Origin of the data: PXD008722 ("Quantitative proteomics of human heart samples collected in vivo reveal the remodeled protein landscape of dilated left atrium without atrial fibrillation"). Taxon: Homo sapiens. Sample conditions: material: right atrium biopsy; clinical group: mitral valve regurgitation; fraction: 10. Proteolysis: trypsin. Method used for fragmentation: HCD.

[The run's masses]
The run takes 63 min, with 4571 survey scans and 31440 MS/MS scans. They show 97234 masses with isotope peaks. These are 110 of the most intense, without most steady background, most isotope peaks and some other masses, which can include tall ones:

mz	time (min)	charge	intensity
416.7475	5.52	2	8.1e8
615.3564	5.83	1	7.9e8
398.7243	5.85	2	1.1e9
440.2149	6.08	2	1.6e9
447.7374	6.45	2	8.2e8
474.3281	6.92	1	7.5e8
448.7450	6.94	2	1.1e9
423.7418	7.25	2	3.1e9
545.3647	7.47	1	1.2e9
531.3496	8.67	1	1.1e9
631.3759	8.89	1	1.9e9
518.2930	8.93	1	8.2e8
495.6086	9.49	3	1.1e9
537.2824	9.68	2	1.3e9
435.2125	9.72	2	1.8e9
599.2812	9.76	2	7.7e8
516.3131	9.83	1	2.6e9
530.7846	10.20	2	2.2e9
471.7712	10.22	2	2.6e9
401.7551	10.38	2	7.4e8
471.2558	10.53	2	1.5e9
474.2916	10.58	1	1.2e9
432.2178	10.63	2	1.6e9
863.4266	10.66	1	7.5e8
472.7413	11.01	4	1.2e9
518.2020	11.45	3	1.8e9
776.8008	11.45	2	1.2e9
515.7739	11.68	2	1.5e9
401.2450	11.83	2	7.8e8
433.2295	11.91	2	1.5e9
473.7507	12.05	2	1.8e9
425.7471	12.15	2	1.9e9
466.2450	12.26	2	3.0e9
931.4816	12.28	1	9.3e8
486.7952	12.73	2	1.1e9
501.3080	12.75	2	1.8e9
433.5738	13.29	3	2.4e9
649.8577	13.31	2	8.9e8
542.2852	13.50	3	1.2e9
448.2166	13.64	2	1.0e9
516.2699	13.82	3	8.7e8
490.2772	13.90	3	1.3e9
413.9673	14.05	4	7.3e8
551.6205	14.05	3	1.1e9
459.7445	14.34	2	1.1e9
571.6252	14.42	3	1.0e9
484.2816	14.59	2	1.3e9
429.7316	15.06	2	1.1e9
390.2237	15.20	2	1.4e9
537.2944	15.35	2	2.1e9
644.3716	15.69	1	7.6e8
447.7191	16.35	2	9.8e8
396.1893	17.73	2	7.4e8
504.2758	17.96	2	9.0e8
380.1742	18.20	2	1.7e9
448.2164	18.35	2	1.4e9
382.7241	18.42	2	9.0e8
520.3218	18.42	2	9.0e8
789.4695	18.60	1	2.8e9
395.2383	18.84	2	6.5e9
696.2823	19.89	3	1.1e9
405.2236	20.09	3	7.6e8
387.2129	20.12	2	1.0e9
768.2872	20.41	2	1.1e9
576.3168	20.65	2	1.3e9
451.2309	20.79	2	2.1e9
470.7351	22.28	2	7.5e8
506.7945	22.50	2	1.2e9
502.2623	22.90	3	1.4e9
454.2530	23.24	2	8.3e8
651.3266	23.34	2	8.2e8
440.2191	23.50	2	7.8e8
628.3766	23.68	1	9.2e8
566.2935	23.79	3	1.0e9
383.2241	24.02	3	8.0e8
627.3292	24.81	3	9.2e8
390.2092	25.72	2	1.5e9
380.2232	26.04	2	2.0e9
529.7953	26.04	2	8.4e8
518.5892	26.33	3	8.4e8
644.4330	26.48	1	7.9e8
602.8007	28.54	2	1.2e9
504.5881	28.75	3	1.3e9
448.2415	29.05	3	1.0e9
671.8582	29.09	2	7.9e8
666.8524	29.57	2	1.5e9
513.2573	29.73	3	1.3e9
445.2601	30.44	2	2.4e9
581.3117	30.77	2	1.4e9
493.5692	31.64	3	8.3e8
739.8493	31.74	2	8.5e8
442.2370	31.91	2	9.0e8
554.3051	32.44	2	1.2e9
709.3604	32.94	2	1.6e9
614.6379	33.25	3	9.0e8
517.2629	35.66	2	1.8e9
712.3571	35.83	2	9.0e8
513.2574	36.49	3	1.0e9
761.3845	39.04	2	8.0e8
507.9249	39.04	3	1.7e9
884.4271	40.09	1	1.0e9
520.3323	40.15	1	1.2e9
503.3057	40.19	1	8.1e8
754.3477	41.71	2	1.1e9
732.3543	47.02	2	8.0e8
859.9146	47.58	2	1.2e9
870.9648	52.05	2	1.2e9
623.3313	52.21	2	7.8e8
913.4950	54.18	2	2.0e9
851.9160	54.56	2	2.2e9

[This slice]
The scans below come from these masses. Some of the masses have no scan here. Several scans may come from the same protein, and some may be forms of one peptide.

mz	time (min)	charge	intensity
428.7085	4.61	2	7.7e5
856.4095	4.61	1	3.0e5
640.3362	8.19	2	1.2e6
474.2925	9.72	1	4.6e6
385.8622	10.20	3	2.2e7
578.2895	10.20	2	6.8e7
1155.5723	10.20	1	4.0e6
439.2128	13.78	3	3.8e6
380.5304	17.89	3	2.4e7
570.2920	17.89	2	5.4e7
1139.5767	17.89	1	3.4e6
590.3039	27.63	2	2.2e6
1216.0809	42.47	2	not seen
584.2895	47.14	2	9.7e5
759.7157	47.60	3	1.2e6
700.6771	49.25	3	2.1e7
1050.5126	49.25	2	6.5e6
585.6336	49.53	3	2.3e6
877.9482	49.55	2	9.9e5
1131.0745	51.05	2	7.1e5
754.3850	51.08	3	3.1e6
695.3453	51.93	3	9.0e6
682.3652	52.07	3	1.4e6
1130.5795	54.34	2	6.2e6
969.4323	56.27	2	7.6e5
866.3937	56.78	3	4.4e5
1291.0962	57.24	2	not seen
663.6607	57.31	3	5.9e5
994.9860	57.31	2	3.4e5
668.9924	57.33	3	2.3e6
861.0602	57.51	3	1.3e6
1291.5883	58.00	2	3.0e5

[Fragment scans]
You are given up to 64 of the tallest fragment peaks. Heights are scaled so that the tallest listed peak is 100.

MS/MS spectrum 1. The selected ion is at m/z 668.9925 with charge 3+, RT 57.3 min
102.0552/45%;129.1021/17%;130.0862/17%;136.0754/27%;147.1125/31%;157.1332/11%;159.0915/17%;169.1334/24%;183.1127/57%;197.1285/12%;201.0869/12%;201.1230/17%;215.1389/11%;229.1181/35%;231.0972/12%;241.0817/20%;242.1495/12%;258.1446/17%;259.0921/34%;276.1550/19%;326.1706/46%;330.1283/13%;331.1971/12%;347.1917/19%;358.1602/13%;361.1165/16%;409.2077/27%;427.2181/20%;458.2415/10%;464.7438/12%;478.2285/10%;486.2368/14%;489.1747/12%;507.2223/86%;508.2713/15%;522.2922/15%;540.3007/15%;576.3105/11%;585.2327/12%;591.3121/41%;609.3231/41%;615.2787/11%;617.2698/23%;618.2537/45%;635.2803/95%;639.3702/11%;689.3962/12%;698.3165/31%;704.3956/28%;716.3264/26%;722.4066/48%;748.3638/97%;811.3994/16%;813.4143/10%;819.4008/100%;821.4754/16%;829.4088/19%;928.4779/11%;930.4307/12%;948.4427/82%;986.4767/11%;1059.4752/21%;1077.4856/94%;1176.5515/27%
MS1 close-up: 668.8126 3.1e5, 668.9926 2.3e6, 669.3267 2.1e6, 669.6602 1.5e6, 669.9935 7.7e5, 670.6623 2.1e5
Marked peaks:
y1: 147.11
y2: 276.16
y3: 347.19
y4: 507.22
y5: 635.28
y6: 748.36
y7: 819.40
y8: 948.44
y9: 1077.49
y10: 1176.55
b4: 486.24
b5: 615.28
b6: 716.33
b7: 829.41
b8: 928.48
y1-H2O: 129.10
y1-NH3: 130.09
y2-H2O: 258.14
y5-H2O: 617.27
y5-NH3: 618.25
y8-H2O: 930.43
y9-H2O: 1059.48
b6-H2O: 698.32
b7-H2O: 811.40
a4: 458.24
int. TL-H2O: 197.13
int. EA: 201.09
int. VE-CO: 201.12
int. TL: 215.14
int. VE: 229.12
int. ET: 231.10
int. EE-H2O: 241.08
int. IQ: 242.15
int. EE: 259.09
int. EEA: 330.13
int. VEE: 358.16
int. C(cam)AE: 361.12
int. QC(cam)AE: 489.17
immonium E: 102.06
Possible identities:
* IC(cam)P(ox)VETLVEEAIQC(cam)AEK (75%)
* anything else (25%)

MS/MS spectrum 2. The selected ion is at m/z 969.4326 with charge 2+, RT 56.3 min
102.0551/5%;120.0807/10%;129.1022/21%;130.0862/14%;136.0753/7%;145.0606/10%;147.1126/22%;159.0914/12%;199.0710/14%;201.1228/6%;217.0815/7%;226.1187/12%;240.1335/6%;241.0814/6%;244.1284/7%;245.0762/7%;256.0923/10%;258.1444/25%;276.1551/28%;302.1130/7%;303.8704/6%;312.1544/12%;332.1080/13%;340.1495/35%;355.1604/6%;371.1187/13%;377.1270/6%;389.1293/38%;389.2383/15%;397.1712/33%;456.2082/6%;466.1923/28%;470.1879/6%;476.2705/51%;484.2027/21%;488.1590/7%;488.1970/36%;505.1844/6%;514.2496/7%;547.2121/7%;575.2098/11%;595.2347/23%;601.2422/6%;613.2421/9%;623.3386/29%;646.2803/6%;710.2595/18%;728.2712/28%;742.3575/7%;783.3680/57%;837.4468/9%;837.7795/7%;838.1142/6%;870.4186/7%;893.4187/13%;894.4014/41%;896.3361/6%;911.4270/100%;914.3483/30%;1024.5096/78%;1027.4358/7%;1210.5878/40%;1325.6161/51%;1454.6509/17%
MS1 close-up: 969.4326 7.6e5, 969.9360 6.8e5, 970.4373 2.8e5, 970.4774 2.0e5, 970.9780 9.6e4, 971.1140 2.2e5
Marked peaks:
y1: 147.11
y2: 276.16
y3: 389.24
y4: 476.27
y5: 623.34
y6: 783.37
y7: 911.43
y8: 1024.51
y9: 1210.59
y10: 1325.62
y11: 1454.65
b2: 241.08
b3: 340.15
b4: 397.17
b5: 484.20
b6: 613.24
b7: 728.27
b8: 914.35
b9: 1027.44
y1-H2O: 129.10
y1-NH3: 130.09
y2-H2O: 258.14
y7-H2O: 893.42
y7-NH3: 894.40
b5-H2O: 466.19
b6-H2O: 595.23
b7-H2O: 710.26
b8-H2O: 896.34
a3: 312.15
a5: 456.21
int. GS: 145.06
int. SE-H2O: 199.07
int. SI: 201.12
int. SE: 217.08
int. VGS-H2O: 226.12
int. VGS: 244.13
int. ED: 245.08
int. DW: 302.11
int. SED: 332.11
int. GSED: 389.13
immonium E: 102.06
immonium F: 120.08
immonium W: 159.09
Possible identities:
* (pyro)-QEVGSEDWIQC(cam)FSIEK (99%)

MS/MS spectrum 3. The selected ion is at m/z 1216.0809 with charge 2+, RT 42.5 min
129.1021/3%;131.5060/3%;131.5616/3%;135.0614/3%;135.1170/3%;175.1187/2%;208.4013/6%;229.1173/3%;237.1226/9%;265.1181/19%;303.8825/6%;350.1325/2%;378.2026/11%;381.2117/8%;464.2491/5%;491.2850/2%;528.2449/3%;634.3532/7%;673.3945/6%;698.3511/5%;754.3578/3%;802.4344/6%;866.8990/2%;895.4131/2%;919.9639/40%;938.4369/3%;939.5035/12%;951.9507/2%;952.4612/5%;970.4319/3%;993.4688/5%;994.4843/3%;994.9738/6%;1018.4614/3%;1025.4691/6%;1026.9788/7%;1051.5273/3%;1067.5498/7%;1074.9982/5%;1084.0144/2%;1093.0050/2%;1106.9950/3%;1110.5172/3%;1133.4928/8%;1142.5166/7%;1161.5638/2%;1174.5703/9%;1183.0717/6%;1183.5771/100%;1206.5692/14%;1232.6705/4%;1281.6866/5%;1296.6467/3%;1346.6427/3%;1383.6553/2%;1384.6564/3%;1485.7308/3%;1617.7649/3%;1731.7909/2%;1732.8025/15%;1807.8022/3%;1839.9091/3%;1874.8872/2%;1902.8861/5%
Marked peaks:
y3: 381.21
y4: 528.24
y6: 698.35
y11: 1296.65
b2: 265.12
b3: 378.20
b4: 491.29
b8: 1018.46
b9: 1133.49
b14: 1731.79
y1-H2O: 129.10
y4-CH4SO: 464.25
y6-CH4SO: 634.35
a2: 237.12
precursor-CH4SO++: 1183.07
precursor-NH3++: 1206.57
precursor-CH4SO++ isotope: 1183.58
b14 isotope: 1732.80
Possible identities:
* TYILTC(cam)EHDVLRDDGIM(ox)YAK isolated at M+2 (90%)

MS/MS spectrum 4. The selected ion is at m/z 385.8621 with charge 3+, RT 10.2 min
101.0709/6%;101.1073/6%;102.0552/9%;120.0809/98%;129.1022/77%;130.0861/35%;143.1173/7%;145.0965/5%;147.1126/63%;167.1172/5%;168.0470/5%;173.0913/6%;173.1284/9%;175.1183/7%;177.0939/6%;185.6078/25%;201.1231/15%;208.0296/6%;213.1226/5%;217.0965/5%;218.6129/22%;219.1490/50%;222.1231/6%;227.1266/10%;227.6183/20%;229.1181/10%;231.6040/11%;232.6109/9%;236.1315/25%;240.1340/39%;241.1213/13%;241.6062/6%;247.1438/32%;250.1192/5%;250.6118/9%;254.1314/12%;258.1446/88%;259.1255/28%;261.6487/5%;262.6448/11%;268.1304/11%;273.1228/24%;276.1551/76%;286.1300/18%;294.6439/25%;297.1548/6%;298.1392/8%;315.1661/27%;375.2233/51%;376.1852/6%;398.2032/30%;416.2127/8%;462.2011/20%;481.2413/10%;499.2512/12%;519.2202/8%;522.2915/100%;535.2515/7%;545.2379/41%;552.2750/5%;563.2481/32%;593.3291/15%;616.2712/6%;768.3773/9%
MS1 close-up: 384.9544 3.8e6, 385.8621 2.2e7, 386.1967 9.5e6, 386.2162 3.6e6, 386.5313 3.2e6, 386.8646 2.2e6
Marked peaks:
y1: 147.11
y2: 276.16
y3: 375.22
y4: 522.29
y4++: 261.65
y5: 593.33
b2: 258.14
b3: 315.17
b4: 462.20
b4++: 231.60
b5: 563.25
y1-H2O: 129.10
y1-NH3: 130.09
y2-NH3: 259.13
b2-H2O: 240.13
b2-NH3: 241.12
b3-H2O: 297.15
b3-NH3: 298.14
b4-CH4SO: 398.20
b5-CH4SO: 499.25
b5-H2O: 545.24
b5-H2O++: 273.12
b6-H2O: 616.27
a1: 101.11
a5: 535.25
int. TA-CO: 145.10
int. TA: 173.09
int. VE-CO: 201.12
int. FV-CO: 219.15
int. VE: 229.12
int. FV: 247.14
int. FVE: 376.19
immonium E: 102.06
immonium F: 120.08
Possible identities:
* KEGM(ox)TAFVEK (99%)

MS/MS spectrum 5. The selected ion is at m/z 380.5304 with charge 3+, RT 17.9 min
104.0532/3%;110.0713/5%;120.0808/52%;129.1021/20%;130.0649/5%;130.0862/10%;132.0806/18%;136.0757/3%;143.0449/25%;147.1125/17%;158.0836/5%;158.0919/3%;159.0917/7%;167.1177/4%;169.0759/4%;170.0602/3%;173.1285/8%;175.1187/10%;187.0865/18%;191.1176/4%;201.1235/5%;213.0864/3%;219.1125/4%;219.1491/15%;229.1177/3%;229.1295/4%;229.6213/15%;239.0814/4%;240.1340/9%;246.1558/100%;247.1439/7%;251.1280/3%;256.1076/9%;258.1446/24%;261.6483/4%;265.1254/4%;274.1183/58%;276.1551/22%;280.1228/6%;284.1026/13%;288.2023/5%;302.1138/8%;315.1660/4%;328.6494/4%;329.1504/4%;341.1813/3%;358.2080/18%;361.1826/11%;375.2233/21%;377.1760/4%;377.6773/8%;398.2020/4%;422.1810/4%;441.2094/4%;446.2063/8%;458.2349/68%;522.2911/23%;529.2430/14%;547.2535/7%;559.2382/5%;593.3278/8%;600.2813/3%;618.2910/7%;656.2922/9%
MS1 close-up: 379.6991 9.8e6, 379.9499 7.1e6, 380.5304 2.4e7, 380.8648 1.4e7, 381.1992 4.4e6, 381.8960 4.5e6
Compared with scan 4, this peptide measures about 16.00 Da lighter. The peaks in common include scan 4's b2, b3, y1, y2, y3, y4, y4++ and y5. Moved by the same mass: scan 4's b4 to 446.21, b5 to 547.25.
Marked peaks:
y1: 147.11
y2: 276.16
y3: 375.22
y4: 522.29
y4++: 261.65
y5: 593.33
b2: 258.14
b3: 315.17
b4: 446.21
b5: 547.25
b6: 618.29
y1-H2O: 129.10
y1-NH3: 130.09
b2-H2O: 240.13
b5-H2O: 529.24
b5-H2O++: 265.13
b6-H2O: 600.28
immonium M: 104.05
immonium F: 120.08
Possible identities:
* KEGMTAFVEK (99%)

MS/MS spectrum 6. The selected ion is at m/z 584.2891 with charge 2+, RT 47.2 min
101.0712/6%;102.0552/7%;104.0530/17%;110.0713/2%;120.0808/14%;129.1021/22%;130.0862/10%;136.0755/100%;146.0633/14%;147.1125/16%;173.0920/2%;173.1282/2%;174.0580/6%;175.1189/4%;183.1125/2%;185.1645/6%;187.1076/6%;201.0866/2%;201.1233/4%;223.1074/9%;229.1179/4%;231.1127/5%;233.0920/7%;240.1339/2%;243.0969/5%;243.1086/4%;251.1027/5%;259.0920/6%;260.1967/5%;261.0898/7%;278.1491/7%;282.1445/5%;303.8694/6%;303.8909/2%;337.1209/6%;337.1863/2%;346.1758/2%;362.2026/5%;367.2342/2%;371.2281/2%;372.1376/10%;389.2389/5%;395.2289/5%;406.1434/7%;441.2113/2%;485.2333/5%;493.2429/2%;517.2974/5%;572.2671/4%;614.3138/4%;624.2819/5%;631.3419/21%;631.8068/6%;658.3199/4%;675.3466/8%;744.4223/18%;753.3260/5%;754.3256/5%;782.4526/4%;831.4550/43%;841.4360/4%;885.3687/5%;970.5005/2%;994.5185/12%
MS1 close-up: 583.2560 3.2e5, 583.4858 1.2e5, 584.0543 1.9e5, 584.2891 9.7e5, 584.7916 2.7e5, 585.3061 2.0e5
Marked peaks:
y1: 147.11
y2: 260.20
y3: 389.24
y4: 517.30
y5: 631.34
y6: 744.42
y7: 831.46
y8: 994.52
b1: 174.06
b2: 337.12
y1-H2O: 129.10
y1-NH3: 130.09
y3-H2O: 371.23
y5-NH3: 614.31
b3-H2O: 406.14
a1: 146.06
int. SL-CO: 173.13
int. SL-H2O: 183.11
int. SL: 201.12
int. YS-CO: 223.11
int. YS-H2O: 233.09
int. NQ: 243.11
int. YS: 251.10
int. LNQE: 485.23
immonium Q: 101.07
immonium E: 102.06
immonium M: 104.05
immonium Y: 136.08
Possible identities:
* (ac)-MYSLNQEIK (99%)

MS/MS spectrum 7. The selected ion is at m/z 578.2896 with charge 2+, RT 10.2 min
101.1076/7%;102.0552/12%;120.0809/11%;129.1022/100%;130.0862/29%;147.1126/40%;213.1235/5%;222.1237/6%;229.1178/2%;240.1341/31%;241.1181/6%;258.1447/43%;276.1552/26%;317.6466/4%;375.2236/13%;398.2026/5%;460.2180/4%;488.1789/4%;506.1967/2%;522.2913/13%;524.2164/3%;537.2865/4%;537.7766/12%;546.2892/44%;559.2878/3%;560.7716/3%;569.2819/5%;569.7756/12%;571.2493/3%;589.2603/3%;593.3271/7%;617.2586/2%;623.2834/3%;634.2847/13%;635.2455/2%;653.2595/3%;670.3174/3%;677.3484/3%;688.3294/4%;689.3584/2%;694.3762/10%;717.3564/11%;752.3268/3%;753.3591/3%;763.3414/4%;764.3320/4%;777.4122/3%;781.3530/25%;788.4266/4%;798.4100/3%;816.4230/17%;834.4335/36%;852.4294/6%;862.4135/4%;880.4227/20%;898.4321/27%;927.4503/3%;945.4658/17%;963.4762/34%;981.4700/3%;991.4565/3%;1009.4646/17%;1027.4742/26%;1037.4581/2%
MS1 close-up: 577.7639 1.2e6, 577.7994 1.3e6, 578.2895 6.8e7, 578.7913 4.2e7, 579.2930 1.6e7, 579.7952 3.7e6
Same neutral mass as scan 4, at another charge and at about the same time. The peaks in common include scan 4's b2, y1, y2, y3, y4 and y5.
Marked peaks:
y1: 147.11
y2: 276.16
y3: 375.22
y4: 522.29
y5: 593.33
y6: 694.38
y8: 898.43
y9: 1027.47
b2: 258.14
b6: 634.28
b6++: 317.65
b7: 781.35
b8: 880.42
b9: 1009.46
y1-H2O: 129.10
y1-NH3: 130.09
y6-NH3: 677.35
y7-CH4SO: 777.41
y8-CH4SO: 834.43
y9-CH4SO: 963.48
b2-H2O: 240.13
b2-NH3: 241.12
b4-CH4SO: 398.20
b6-NH3: 617.26
b7-CH4SO: 717.36
b7-H2O: 763.34
b7-NH3: 764.33
b8-CH4SO: 816.42
b8-H2O: 862.41
b9-CH4SO: 945.47
b9-H2O: 991.46
a1: 101.11
a7: 753.36
a8: 852.43
a9: 981.47
precursor-CH4SO++: 546.29
precursor-H2O++: 569.28
precursor-NH3++: 569.78
int. VE: 229.12
immonium E: 102.06
immonium F: 120.08
Possible identities:
* KEGM(ox)TAFVEK (99%)

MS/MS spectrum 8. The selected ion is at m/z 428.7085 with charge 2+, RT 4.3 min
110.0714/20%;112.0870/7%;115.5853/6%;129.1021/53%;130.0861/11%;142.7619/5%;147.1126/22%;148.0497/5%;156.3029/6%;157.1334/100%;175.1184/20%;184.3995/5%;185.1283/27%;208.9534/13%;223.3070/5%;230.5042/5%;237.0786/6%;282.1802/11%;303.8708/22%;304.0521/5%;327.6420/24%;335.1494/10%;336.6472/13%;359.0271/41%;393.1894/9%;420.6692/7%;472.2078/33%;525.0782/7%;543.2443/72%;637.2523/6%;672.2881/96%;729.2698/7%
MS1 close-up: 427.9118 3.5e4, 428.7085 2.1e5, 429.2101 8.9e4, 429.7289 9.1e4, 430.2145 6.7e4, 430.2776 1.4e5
Marked peaks:
y1: 175.12
y2: 335.15
y3: 472.21
y4: 543.24
y5: 672.29
y5++: 336.65
y6++: 393.19
b2: 185.13
y5-H2O++: 327.64
a2: 157.13
immonium H: 110.07
immonium R-NH3: 112.09
Possible identities:
* ALEAHC(cam)R (99%)

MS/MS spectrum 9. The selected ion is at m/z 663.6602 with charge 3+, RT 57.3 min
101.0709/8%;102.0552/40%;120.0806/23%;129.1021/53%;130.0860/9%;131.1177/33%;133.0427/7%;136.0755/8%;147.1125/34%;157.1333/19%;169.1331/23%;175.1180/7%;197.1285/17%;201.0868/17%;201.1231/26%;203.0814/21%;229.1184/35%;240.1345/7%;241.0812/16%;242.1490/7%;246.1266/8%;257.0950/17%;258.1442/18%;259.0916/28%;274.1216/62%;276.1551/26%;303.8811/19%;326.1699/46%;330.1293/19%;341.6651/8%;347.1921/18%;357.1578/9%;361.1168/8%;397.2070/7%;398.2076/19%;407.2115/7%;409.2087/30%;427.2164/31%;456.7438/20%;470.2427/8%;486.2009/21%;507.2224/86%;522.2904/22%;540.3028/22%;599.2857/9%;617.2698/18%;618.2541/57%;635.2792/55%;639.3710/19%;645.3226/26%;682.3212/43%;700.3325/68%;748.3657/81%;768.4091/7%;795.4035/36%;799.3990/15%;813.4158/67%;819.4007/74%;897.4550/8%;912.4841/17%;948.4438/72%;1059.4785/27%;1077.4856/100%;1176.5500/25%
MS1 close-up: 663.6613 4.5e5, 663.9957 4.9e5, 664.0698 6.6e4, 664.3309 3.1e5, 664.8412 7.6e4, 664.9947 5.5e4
Marked peaks:
y1: 147.11
y2: 276.16
y3: 347.19
y4: 507.22
y5: 635.28
y6: 748.37
y7: 819.40
y8: 948.44
y9: 1077.49
y10: 1176.55
y11++: 645.32
b2: 274.12
b4: 470.24
b5: 599.29
b6: 700.33
b7: 813.42
b8: 912.48
y1-H2O: 129.10
y1-NH3: 130.09
y2-H2O: 258.14
y5-H2O: 617.27
y5-NH3: 618.25
y9-H2O: 1059.48
b6-H2O: 682.32
b7-H2O: 795.40
a2: 246.13
int. PV-CO: 169.13
int. PV: 197.13
int. EA: 201.09
int. VE-CO: 201.12
int. VE: 229.12
int. EE-H2O: 241.08
int. IQ: 242.15
int. EE: 259.09
int. PVE: 326.17
int. EEA: 330.13
int. C(cam)PV: 357.16
int. C(cam)AE: 361.12
int. PVET: 427.22
int. C(cam)PVE: 486.20
int. PVETL: 540.30
int. PVETLV: 639.37
immonium Q: 101.07
immonium E: 102.06
immonium C(cam): 133.04
Possible identities:
* IC(cam)PVETLVEEAIQC(cam)AEK (99%)

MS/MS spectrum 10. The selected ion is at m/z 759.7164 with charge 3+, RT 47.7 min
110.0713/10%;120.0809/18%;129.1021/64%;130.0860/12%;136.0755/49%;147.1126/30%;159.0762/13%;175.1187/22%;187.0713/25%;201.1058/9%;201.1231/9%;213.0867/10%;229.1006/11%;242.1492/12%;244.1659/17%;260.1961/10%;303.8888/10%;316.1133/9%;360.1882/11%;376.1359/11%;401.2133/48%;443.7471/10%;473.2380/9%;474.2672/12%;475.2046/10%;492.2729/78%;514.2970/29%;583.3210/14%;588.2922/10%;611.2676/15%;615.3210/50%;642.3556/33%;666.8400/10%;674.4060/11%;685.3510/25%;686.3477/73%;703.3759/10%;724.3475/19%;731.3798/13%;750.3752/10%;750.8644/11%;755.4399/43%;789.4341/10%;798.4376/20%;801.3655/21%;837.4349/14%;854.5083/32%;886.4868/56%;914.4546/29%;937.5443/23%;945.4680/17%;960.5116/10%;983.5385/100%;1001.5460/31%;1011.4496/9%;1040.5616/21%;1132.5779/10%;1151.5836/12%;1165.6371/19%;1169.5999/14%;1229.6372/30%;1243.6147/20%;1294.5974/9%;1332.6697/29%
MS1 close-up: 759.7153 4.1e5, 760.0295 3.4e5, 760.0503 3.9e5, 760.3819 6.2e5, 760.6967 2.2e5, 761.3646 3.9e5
Marked peaks:
y1: 147.11
y2: 260.20
y6: 674.41
y7: 789.43
y8: 886.49
y8++: 443.75
y9: 983.54
y9++: 492.27
y10: 1040.56
y11: 1169.60
y12: 1332.67
y12++: 666.84
b4: 360.19
b7: 685.35
b8: 798.44
b9: 945.47
b9++: 473.24
b12: 1294.60
y1-H2O: 129.10
y1-NH3: 130.09
y11-H2O: 1151.58
int. PPDTAE: 611.27
immonium Y: 136.08
Possible identities:
* GSKSPDLLM(ox)YQ(deam)GPPDTAEIIK (99%)

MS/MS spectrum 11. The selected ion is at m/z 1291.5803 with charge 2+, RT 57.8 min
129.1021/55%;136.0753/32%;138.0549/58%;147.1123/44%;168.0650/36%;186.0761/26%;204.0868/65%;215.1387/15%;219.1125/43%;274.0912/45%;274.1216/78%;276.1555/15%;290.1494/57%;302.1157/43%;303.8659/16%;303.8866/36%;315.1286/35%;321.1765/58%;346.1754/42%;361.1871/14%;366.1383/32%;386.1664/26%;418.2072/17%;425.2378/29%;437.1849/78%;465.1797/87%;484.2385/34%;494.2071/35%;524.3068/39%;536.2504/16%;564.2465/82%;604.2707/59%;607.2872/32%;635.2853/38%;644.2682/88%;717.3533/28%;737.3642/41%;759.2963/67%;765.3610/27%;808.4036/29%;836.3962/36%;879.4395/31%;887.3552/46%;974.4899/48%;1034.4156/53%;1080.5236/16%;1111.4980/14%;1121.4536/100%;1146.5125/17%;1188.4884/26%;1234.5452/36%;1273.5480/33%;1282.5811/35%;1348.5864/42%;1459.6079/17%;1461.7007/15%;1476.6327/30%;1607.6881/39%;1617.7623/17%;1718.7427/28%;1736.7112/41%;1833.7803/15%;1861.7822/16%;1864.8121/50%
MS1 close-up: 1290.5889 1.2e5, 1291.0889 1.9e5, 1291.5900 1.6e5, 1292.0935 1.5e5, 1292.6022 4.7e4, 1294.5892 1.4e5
Marked peaks:
y1: 147.11
y3: 321.18
y4: 484.24
y5: 644.27
y6: 759.30
y7: 887.36
y8: 1034.42
y9: 1121.45
y10: 1234.55
y11: 1348.59
y12: 1476.63
y13: 1607.69
y14: 1736.71
y15: 1864.81
y20++: 1146.51
b2: 219.11
b3: 290.15
b4: 361.19
b5: 418.21
b7: 604.27
b8: 717.35
b10: 974.49
y1-H2O: 129.10
y12-NH3: 1459.61
precursor-NH3++: 1282.58
int. AGAD: 315.13
immonium Y: 136.08
Possible identities:
* AFAAGADIKEMQNLSFQDC(cam)YSSK isolated at M+1 (85%)
* anything else (15%)

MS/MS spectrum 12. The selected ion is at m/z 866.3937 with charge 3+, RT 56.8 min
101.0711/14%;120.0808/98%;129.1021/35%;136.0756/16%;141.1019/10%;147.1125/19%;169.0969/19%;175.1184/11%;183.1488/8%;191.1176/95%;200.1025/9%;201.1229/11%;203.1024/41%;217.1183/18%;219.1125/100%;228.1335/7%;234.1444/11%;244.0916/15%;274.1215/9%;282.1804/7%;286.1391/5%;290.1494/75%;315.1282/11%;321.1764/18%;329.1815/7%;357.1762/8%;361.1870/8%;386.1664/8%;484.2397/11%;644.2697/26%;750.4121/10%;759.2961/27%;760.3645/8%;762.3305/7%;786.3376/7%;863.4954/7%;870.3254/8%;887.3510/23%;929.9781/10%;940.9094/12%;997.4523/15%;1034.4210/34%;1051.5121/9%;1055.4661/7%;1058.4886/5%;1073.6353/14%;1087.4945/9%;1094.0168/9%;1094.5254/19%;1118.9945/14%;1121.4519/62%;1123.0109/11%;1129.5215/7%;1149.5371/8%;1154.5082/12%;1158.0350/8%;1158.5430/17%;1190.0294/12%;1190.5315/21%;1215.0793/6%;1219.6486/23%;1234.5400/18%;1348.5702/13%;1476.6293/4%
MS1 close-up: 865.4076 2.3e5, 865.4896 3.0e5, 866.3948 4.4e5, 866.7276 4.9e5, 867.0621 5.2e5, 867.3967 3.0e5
Marked peaks:
y1: 147.11
y2: 234.14
y3: 321.18
y4: 484.24
y5: 644.27
y6: 759.30
y7: 887.35
y8: 1034.42
y9: 1121.45
y10: 1234.54
y11: 1348.57
y12: 1476.63
y15++: 940.91
y16++: 997.45
y19++: 1118.99
y20++: 1154.51
y21++: 1190.03
b2: 219.11
b3: 290.15
b4: 361.19
y1-H2O: 129.10
y2-NH3: 217.12
y7-NH3: 870.33
y21-CH4SO++: 1158.04
a2: 191.12
int. AAG: 200.10
int. LS: 201.12
int. NL: 228.13
int. QD: 244.09
int. AGAD: 315.13
int. GADI: 357.18
immonium Q: 101.07
immonium F: 120.08
immonium Y: 136.08
y21-CH4SO++ isotope: 1158.54
y21++ isotope: 1190.53
Possible identities:
* AFAAGADIKEM(ox)QNLSFQDC(cam)YSSK (99%)

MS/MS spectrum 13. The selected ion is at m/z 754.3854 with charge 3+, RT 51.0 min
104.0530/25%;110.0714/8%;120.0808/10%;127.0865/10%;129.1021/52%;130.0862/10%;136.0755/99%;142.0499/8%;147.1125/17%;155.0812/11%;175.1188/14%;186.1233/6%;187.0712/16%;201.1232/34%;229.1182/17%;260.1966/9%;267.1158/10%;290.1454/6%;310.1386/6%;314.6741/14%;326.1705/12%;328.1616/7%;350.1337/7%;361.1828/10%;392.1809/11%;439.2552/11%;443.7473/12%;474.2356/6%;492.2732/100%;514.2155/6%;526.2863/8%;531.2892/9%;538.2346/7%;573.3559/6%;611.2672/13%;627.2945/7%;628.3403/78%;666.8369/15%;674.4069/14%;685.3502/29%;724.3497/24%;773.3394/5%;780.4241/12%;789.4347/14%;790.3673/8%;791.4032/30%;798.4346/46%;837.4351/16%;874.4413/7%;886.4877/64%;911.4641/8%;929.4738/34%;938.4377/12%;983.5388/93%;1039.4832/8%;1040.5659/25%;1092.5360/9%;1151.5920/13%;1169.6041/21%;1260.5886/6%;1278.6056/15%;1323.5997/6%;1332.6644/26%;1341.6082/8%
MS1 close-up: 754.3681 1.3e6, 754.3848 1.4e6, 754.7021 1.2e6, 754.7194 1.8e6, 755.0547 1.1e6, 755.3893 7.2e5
Relative to scan 10, this peptide measures about 15.99 Da lighter. Recurring here: that scan's y8, y8++, y9, y9++, y10, y11, y12 and y12++. Moved by the same mass: that scan's b9 to 929.47, b12 to 1278.61.
Marked peaks:
y1: 147.11
y2: 260.20
y5: 573.36
y6: 674.41
y7: 789.43
y8: 886.49
y8++: 443.75
y9: 983.54
y9++: 492.27
y10: 1040.57
y11: 1169.60
y12: 1332.66
y12++: 666.84
b7: 685.35
b8: 798.43
b9: 929.47
b10: 1092.54
b12: 1278.61
y1-H2O: 129.10
y1-NH3: 130.09
y11-H2O: 1151.59
b8-H2O: 780.42
b9-H2O: 911.46
b12-H2O: 1260.59
int. GP-CO: 127.09
int. GP: 155.08
int. Q(deam)G: 187.07
int. DL-CO: 201.12
int. DL: 229.12
int. PPD: 310.14
int. PDL: 326.17
int. YQ(deam)G: 350.13
int. PDLL: 439.26
int. PDTAE: 514.22
int. PPDTAE: 611.27
int. PDTAEI: 627.29
immonium M: 104.05
immonium Y: 136.08
Possible identities:
* GSKSPDLLMYQ(deam)GPPDTAEIIK (99%)

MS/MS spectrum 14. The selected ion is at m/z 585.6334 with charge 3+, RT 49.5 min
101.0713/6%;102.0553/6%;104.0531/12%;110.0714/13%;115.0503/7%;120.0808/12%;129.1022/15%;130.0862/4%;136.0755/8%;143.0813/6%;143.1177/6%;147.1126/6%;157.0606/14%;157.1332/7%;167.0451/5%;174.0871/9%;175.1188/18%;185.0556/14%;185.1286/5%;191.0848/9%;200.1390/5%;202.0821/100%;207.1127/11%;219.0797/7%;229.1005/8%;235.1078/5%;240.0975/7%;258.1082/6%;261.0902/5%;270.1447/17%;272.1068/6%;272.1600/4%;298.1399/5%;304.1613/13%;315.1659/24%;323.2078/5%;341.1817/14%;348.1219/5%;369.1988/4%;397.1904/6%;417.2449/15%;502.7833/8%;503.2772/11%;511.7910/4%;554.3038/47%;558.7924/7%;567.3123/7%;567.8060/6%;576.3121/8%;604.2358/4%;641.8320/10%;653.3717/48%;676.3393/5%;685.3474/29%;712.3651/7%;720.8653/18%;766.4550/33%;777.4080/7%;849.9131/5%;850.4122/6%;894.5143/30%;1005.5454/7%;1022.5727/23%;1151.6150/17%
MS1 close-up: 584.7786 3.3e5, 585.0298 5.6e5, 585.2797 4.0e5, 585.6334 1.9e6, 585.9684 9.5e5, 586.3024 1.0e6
Marked peaks:
y1: 175.12
y2: 304.16
y3: 417.24
y4: 554.30
y5: 653.37
y6: 766.46
y7: 894.51
y8: 1022.57
y8++: 511.79
y9: 1151.62
y9++: 576.31
y10++: 641.83
y11++: 685.35
y12++: 720.87
y13++: 777.41
b2: 202.08
b3: 315.17
y8-NH3: 1005.55
y8-H2O++: 502.78
y8-NH3++: 503.28
y11-H2O++: 676.34
b2-NH3: 185.06
b3-NH3: 298.14
a2: 174.09
int. LA-CO: 157.13
int. LA: 185.13
int. SM-CO: 191.08
int. SM: 219.08
int. EQ-H2O: 240.10
int. EQ: 258.11
int. ME: 261.09
int. LAS: 272.16
int. SME: 348.12
immonium Q: 101.07
immonium E: 102.06
immonium M: 104.05
immonium H: 110.07
Possible identities:
* SNLASMEQQIVHLER (99%)

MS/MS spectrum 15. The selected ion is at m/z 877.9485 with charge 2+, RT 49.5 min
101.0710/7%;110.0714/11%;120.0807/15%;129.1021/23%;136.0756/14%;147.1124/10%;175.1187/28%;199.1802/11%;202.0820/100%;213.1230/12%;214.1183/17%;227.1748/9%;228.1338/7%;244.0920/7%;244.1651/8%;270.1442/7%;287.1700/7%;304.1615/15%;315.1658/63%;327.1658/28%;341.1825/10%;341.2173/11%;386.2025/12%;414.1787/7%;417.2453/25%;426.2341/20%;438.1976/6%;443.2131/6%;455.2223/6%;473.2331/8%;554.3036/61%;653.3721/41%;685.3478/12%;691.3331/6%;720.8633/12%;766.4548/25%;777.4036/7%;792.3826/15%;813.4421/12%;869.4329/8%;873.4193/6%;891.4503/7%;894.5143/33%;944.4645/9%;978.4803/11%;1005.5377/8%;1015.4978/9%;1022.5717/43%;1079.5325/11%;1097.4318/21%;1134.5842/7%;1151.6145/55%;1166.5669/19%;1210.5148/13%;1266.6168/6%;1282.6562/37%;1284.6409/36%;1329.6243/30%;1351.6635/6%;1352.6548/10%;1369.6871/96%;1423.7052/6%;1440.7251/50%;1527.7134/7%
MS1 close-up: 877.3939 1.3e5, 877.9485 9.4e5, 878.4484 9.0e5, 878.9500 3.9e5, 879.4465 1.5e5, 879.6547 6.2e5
Same neutral mass as scan 14, at another charge and at about the same time. The peaks in common include that scan's y5, y6, y7, y8, y9, y11++, y12++ and y13++.
Marked peaks:
y1: 175.12
y2: 304.16
y3: 417.25
y4: 554.30
y5: 653.37
y6: 766.45
y7: 894.51
y8: 1022.57
y9: 1151.61
y10: 1282.66
y11: 1369.69
y11++: 685.35
y12: 1440.73
y12++: 720.86
y13++: 777.40
b2: 202.08
b3: 315.17
b4: 386.20
b5: 473.23
y8-NH3: 1005.54
y9-NH3: 1134.58
y11-NH3: 1352.65
y12-NH3: 1423.71
b5-H2O: 455.22
a3: 287.17
precursor-NH3++: 869.43
int. NL: 228.13
int. QIV: 341.22
immonium Q: 101.07
immonium H: 110.07
Possible identities:
* SNLASMEQQIVHLER (99%)

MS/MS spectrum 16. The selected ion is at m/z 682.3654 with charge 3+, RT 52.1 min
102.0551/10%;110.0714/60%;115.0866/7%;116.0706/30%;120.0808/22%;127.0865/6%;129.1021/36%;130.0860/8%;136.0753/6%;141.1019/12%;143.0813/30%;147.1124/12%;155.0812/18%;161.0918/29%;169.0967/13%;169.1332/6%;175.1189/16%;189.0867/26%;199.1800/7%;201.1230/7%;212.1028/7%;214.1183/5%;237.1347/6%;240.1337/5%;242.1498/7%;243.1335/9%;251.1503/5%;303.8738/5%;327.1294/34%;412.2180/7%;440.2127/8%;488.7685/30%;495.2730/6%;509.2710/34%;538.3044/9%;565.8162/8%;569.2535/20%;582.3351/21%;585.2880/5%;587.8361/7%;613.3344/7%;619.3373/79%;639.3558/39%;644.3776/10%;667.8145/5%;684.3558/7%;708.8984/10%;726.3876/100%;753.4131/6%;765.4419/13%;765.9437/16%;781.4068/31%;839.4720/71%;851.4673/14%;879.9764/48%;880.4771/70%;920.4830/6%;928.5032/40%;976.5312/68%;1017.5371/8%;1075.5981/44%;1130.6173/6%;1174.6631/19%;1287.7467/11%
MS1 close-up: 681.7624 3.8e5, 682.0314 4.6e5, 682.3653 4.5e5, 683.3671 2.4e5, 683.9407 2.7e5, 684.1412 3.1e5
Marked peaks:
y1: 175.12
y6: 582.34
y7: 639.36
y8: 726.39
y9: 839.47
y10: 976.53
y10++: 488.77
y11: 1075.60
y11++: 538.30
y12: 1174.66
y12++: 587.84
y13: 1287.75
y13++: 644.38
y14++: 708.90
y15++: 765.44
y17++: 851.47
y18++: 879.98
y19++: 928.50
y19+++: 619.34
b2: 189.09
a2: 161.09
int. PG-CO: 127.09
int. PG: 155.08
int. LS: 201.12
int. PGG: 212.10
int. VH: 237.13
int. LE: 243.13
int. HL: 251.15
int. PGGD: 327.13
int. PGGDL: 440.21
int. PGGDLE: 569.25
immonium E: 102.06
immonium H: 110.07
y15++ isotope: 765.94
y18++ isotope: 880.48
Possible identities:
* STPGGDLELVVHLSGPGGPVR isolated at M+1 (99%)

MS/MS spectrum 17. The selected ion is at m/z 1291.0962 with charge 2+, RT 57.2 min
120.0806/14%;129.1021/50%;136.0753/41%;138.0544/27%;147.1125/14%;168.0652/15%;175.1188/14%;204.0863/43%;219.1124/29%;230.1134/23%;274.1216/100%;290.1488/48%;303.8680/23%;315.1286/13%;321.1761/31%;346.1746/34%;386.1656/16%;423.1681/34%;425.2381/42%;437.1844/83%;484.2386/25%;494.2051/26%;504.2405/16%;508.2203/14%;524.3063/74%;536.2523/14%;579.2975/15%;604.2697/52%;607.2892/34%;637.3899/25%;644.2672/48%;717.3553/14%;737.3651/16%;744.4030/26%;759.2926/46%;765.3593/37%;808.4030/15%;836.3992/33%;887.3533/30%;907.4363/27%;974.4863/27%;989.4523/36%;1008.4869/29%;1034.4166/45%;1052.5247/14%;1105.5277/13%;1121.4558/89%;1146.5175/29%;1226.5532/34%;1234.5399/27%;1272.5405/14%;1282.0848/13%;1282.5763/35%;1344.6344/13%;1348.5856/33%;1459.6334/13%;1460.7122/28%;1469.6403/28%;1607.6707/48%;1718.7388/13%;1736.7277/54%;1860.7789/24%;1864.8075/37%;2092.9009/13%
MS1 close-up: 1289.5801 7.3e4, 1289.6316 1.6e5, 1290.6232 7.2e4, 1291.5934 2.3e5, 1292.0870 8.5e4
Compared with scan 12, the neutral mass is about 15.98 Da lighter. The peaks in common include scan 12's y4, y5, y6, y7, y8, y9, y10 and y11. Shifted by that mass, divided by the ion's charge: scan 12's y16++ to 989.45, y20++ to 1146.52.
Marked peaks:
y1: 147.11
y3: 321.18
y4: 484.24
y5: 644.27
y6: 759.29
y7: 887.35
y8: 1034.42
y9: 1121.46
y10: 1234.54
y11: 1348.59
y13: 1607.67
y14: 1736.73
y15: 1864.81
y16++: 989.45
y17: 2092.90
y20++: 1146.52
b2: 219.11
b3: 290.15
b7: 604.27
b8: 717.36
b10: 974.49
b11: 1105.53
b14: 1460.71
y1-H2O: 129.10
y12-NH3: 1459.63
b15-H2O++: 765.36
precursor-H2O++: 1282.08
precursor-NH3++: 1282.58
int. AGAD: 315.13
immonium F: 120.08
immonium Y: 136.08
Possible identities:
* AFAAGADIKEMQNLSFQDC(cam)YSSK (90%)

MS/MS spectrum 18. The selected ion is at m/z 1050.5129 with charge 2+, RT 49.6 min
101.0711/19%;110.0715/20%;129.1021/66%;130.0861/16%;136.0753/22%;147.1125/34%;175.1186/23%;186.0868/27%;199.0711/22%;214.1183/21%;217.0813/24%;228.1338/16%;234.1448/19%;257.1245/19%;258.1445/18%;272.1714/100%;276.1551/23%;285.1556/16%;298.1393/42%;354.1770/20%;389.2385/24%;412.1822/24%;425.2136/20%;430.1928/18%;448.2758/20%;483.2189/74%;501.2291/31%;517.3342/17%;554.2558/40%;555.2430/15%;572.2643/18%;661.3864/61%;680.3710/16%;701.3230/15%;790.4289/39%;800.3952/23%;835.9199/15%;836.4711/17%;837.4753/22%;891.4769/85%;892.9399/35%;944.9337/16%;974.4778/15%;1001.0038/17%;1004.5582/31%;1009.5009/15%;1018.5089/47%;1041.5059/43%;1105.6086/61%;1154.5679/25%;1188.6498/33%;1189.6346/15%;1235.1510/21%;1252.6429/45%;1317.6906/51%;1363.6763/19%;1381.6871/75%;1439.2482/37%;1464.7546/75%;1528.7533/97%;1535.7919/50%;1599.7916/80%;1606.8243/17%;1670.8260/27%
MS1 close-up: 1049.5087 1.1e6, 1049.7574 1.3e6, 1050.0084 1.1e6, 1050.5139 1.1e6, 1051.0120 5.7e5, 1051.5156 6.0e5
Marked peaks:
y1: 147.11
y2: 276.16
y3: 389.24
y4: 517.33
y6: 661.39
y7: 790.43
y8: 891.48
y9: 1004.56
y10: 1105.61
y11: 1252.64
y12: 1381.69
y13: 1528.75
y14: 1599.79
y14++: 800.40
y15: 1670.83
y15++: 835.92
y16++: 892.94
b2: 217.08
b4: 430.19
b5: 501.23
b6: 572.26
y1-H2O: 129.10
y1-NH3: 130.09
y2-H2O: 258.14
y11-CH4SO: 1188.65
y12-CH4SO: 1317.69
y12-H2O: 1363.68
y13-CH4SO: 1464.75
y14-CH4SO: 1535.79
y15-CH4SO: 1606.82
b2-H2O: 199.07
b3-H2O: 298.14
b4-H2O: 412.18
b5-H2O: 483.22
b6-H2O: 554.26
b6-NH3: 555.24
b7-H2O: 701.32
precursor-CH4SO++: 1018.51
precursor-H2O++: 1041.51
int. NA: 186.09
int. VN: 214.12
int. NAA: 257.12
int. VNA: 285.16
Possible identities:
* ESVNAAFEM(ox)TLTEGSKLEK (99%)

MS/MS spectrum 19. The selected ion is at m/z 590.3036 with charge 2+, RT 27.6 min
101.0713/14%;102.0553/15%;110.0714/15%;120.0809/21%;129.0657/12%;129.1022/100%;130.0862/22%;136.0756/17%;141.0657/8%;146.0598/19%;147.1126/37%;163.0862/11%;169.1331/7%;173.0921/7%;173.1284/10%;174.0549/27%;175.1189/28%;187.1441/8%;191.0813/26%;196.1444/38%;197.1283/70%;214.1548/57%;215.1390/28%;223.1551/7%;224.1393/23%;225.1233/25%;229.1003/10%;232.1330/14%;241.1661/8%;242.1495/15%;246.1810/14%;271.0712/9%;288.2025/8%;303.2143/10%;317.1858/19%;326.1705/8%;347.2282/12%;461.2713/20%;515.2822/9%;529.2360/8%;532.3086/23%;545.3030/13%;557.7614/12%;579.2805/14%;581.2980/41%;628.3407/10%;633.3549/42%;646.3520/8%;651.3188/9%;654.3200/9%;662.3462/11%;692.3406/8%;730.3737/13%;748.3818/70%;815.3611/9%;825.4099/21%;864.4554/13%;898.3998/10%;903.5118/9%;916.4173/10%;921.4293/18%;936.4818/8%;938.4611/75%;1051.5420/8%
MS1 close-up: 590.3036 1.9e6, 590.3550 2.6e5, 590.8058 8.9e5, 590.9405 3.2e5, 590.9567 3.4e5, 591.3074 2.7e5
Marked peaks:
y1: 147.11
y2: 246.18
y3: 347.23
y4: 461.27
y5: 532.31
y6: 633.35
y7: 748.38
y8: 938.46
y9: 1051.54
b2: 242.15
y1-H2O: 129.10
y1-NH3: 130.09
y5-NH3: 515.28
y7-H2O: 730.37
y8-NH3: 921.43
b2-H2O: 224.14
b2-NH3: 225.12
b4-H2O: 529.24
b7-H2O: 815.36
b8-H2O: 916.42
a1: 101.07
a2: 214.15
precursor-H2O++: 581.30
int. TA: 173.09
Possible identities:
* QLW(kyn)DTANTVK (90%)

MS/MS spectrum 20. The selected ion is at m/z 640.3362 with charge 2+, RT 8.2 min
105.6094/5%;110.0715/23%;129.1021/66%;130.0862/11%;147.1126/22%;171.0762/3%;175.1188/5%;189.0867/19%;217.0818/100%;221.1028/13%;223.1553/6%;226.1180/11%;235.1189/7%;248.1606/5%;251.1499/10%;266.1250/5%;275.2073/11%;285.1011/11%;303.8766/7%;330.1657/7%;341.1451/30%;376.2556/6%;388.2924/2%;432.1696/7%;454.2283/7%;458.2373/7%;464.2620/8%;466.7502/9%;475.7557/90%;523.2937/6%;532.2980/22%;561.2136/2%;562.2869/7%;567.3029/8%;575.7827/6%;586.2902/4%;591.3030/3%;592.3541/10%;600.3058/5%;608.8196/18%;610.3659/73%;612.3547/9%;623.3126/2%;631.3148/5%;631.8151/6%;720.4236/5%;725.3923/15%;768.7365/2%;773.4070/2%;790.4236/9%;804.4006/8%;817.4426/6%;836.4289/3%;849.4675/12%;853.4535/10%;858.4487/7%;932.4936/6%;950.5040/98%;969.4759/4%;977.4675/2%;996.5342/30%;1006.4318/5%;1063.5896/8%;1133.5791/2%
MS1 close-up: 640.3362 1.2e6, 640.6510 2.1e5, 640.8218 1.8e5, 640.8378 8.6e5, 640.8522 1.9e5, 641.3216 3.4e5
Marked peaks:
y1: 147.11
y2: 275.21
y3: 376.26
y5: 610.37
y6: 725.39
y7: 853.45
y8: 950.50
y8++: 475.76
y9: 1063.59
y9++: 532.30
b2: 217.08
b3: 330.17
y1-H2O: 129.10
y1-NH3: 130.09
y5-H2O: 592.35
y7-NH3: 836.43
y8-H2O: 932.49
y8-H2O++: 466.75
y9-H2O++: 523.29
a2: 189.09
int. PQ: 226.12
int. PH: 235.12
int. PQD: 341.15
int. LPQD: 454.23
int. PHTK: 464.26
immonium H: 110.07
Possible identities:
* SELPQDPHTKK (99%)

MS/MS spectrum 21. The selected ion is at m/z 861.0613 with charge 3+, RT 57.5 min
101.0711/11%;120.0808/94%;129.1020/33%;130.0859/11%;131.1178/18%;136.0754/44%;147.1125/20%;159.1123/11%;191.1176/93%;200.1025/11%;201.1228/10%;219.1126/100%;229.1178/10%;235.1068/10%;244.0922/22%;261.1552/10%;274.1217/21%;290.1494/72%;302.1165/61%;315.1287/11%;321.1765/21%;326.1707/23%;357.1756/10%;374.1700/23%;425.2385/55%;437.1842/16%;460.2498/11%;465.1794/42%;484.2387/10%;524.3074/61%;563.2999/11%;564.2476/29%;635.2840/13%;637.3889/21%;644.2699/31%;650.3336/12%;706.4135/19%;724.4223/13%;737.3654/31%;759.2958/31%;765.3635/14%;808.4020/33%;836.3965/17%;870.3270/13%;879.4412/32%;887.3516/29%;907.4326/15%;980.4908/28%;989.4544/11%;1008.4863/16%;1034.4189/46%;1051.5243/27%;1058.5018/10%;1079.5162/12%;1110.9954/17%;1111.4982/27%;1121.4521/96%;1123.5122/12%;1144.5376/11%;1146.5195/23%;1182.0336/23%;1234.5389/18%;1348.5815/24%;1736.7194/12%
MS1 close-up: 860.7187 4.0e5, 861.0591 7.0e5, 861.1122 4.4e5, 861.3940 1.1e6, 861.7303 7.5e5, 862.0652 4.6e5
Same neutral mass as scan 17, at another charge and at about the same time. Recurring here: that scan's y7, y8, y9, y10, y11, y14, y16++ and y20++.
Marked peaks:
y1: 147.11
y3: 321.18
y4: 484.24
y5: 644.27
y6: 759.30
y7: 887.35
y8: 1034.42
y9: 1121.45
y10: 1234.54
y11: 1348.58
y14: 1736.72
y16++: 989.45
y19++: 1111.00
y20++: 1146.52
y21++: 1182.03
b2: 219.11
b3: 290.15
y1-H2O: 129.10
y1-NH3: 130.09
y7-NH3: 870.33
a2: 191.12
int. AAG: 200.10
int. LS: 201.12
int. DI: 229.12
int. SF: 235.11
int. QD: 244.09
int. AGAD: 315.13
int. GADI: 357.18
immonium Q: 101.07
immonium F: 120.08
immonium Y: 136.08
y19++ isotope: 1111.50
Possible identities:
* AFAAGADIKEMQNLSFQDC(cam)YSSK (99%)

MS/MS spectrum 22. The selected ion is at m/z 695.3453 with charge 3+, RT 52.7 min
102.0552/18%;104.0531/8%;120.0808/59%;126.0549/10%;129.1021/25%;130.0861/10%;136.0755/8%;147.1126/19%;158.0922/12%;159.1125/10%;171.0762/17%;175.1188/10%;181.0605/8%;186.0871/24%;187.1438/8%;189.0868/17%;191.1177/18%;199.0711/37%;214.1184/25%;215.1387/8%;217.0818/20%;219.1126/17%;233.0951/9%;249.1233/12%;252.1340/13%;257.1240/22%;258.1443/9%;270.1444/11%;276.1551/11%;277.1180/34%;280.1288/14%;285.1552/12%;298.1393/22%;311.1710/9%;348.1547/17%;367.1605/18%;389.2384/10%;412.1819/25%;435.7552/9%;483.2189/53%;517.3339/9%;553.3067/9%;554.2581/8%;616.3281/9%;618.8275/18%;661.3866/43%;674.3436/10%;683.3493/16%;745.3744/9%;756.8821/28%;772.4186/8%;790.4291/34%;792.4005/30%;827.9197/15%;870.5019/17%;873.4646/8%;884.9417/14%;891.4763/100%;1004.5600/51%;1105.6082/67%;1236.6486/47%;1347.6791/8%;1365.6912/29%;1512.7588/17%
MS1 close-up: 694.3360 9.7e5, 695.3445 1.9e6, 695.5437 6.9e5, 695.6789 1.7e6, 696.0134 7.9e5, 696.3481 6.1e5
Compared with scan 18, the neutral mass is about 16.00 Da lighter. The peaks in common include scan 18's y2, y3, y4, y6, y7, y8, y9 and y10. Moved by the same mass, divided by the ion's charge: scan 18's y11 to 1236.65, y12 to 1365.69, y13 to 1512.76, y14++ to 792.40, y15++ to 827.92.
Marked peaks:
y1: 147.11
y2: 276.16
y3: 389.24
y4: 517.33
y6: 661.39
y7: 790.43
y8: 891.48
y9: 1004.56
y10: 1105.61
y10++: 553.31
y11: 1236.65
y11++: 618.83
y12: 1365.69
y12++: 683.35
y13: 1512.76
y13++: 756.88
y14++: 792.40
y15++: 827.92
y16++: 884.94
b2: 217.08
y1-H2O: 129.10
y1-NH3: 130.09
y2-H2O: 258.14
y7-H2O: 772.42
y8-H2O: 873.46
y12-H2O: 1347.68
y12-H2O++: 674.34
b2-H2O: 199.07
b3-H2O: 298.14
b4-H2O: 412.18
b5-H2O: 483.22
b6-H2O: 554.26
a1: 102.06
a2: 189.09
int. NA-CO: 158.09
int. NA: 186.09
int. TL-CO: 187.14
int. AF-CO: 191.12
int. VN: 214.12
int. TL: 215.14
int. AF: 219.11
int. MT: 233.10
int. FE-CO: 249.12
int. NAA: 257.12
int. FE: 277.12
int. VNA: 285.16
int. AFE: 348.15
immonium M: 104.05
immonium F: 120.08
Possible identities:
* ESVNAAFEMTLTEGSKLEK (99%)

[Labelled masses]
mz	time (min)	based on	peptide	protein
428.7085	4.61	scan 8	ALEAHC(cam)R	PPP2R5C
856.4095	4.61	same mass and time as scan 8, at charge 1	ALEAHC(cam)R	PPP2R5C
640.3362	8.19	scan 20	SELPQDPHTKK	PPP2R5C
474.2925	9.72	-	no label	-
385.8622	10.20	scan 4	KEGM(ox)TAFVEK	ECHS1
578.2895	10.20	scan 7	KEGM(ox)TAFVEK	ECHS1
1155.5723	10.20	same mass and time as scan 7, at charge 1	KEGM(ox)TAFVEK	ECHS1
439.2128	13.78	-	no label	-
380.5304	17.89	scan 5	KEGMTAFVEK	ECHS1
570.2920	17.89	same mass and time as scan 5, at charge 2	KEGMTAFVEK	ECHS1
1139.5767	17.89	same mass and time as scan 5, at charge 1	KEGMTAFVEK	ECHS1
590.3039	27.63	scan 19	QLW(kyn)DTANTVK	GYS1
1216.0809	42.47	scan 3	TYILTC(cam)EHDVLRDDGIM(ox)YAK isolated at M+2	NCEH1
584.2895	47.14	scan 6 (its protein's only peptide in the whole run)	(ac)-MYSLNQEIK	DUSP19 (rests on one peptide)
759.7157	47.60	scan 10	GSKSPDLLM(ox)YQ(deam)GPPDTAEIIK	KGD4
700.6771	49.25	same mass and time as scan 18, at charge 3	ESVNAAFEM(ox)TLTEGSKLEK	ECHS1
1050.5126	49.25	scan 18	ESVNAAFEM(ox)TLTEGSKLEK	ECHS1
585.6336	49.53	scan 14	SNLASMEQQIVHLER	DIAPH2
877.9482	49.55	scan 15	SNLASMEQQIVHLER	DIAPH2
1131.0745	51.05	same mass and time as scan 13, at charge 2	GSKSPDLLMYQ(deam)GPPDTAEIIK	KGD4
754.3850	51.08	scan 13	GSKSPDLLMYQ(deam)GPPDTAEIIK	KGD4
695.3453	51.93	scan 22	ESVNAAFEMTLTEGSKLEK	ECHS1
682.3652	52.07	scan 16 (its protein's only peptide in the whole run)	STPGGDLELVVHLSGPGGPVR isolated at M+1	OBSL1 (rests on one peptide)
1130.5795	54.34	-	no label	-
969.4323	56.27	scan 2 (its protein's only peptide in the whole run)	(pyro)-QEVGSEDWIQC(cam)FSIEK	OBSL1 (rests on one peptide)
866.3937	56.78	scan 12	AFAAGADIKEM(ox)QNLSFQDC(cam)YSSK	ECHS1
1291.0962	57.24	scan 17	AFAAGADIKEMQNLSFQDC(cam)YSSK	ECHS1
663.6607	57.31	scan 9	IC(cam)PVETLVEEAIQC(cam)AEK	ECHS1
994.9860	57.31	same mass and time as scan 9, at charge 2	IC(cam)PVETLVEEAIQC(cam)AEK	ECHS1
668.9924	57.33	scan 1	IC(cam)P(ox)VETLVEEAIQC(cam)AEK (uncertain)	ECHS1, if the peptide is right
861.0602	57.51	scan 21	AFAAGADIKEMQNLSFQDC(cam)YSSK	ECHS1
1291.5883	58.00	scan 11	AFAAGADIKEMQNLSFQDC(cam)YSSK isolated at M+1	ECHS1

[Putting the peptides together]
- Scans 2 and 16: 2 peptides of Obscurin-like protein 1 (OBSL1, O75147). These scans cover residues 556-571 and 1281-1301 of its 1896 residues.
- Scans 4, 5, 7, 9, 11, 12, 17, 18, 21 and 22: 4 peptides of Enoyl-CoA hydratase, mitochondrial (ECHS1, P30084). These scans cover residues 93-115, 212-228, 242-260 and 273-282 of its 290 residues. Scan 1 may belong here too.
- Scans 8 and 20: 2 peptides of Serine/threonine-protein phosphatase 2A 56 kDa regulatory subunit gamma isoform (PPP2R5C, Q13362). These scans cover residues 497-514 of its 524 residues.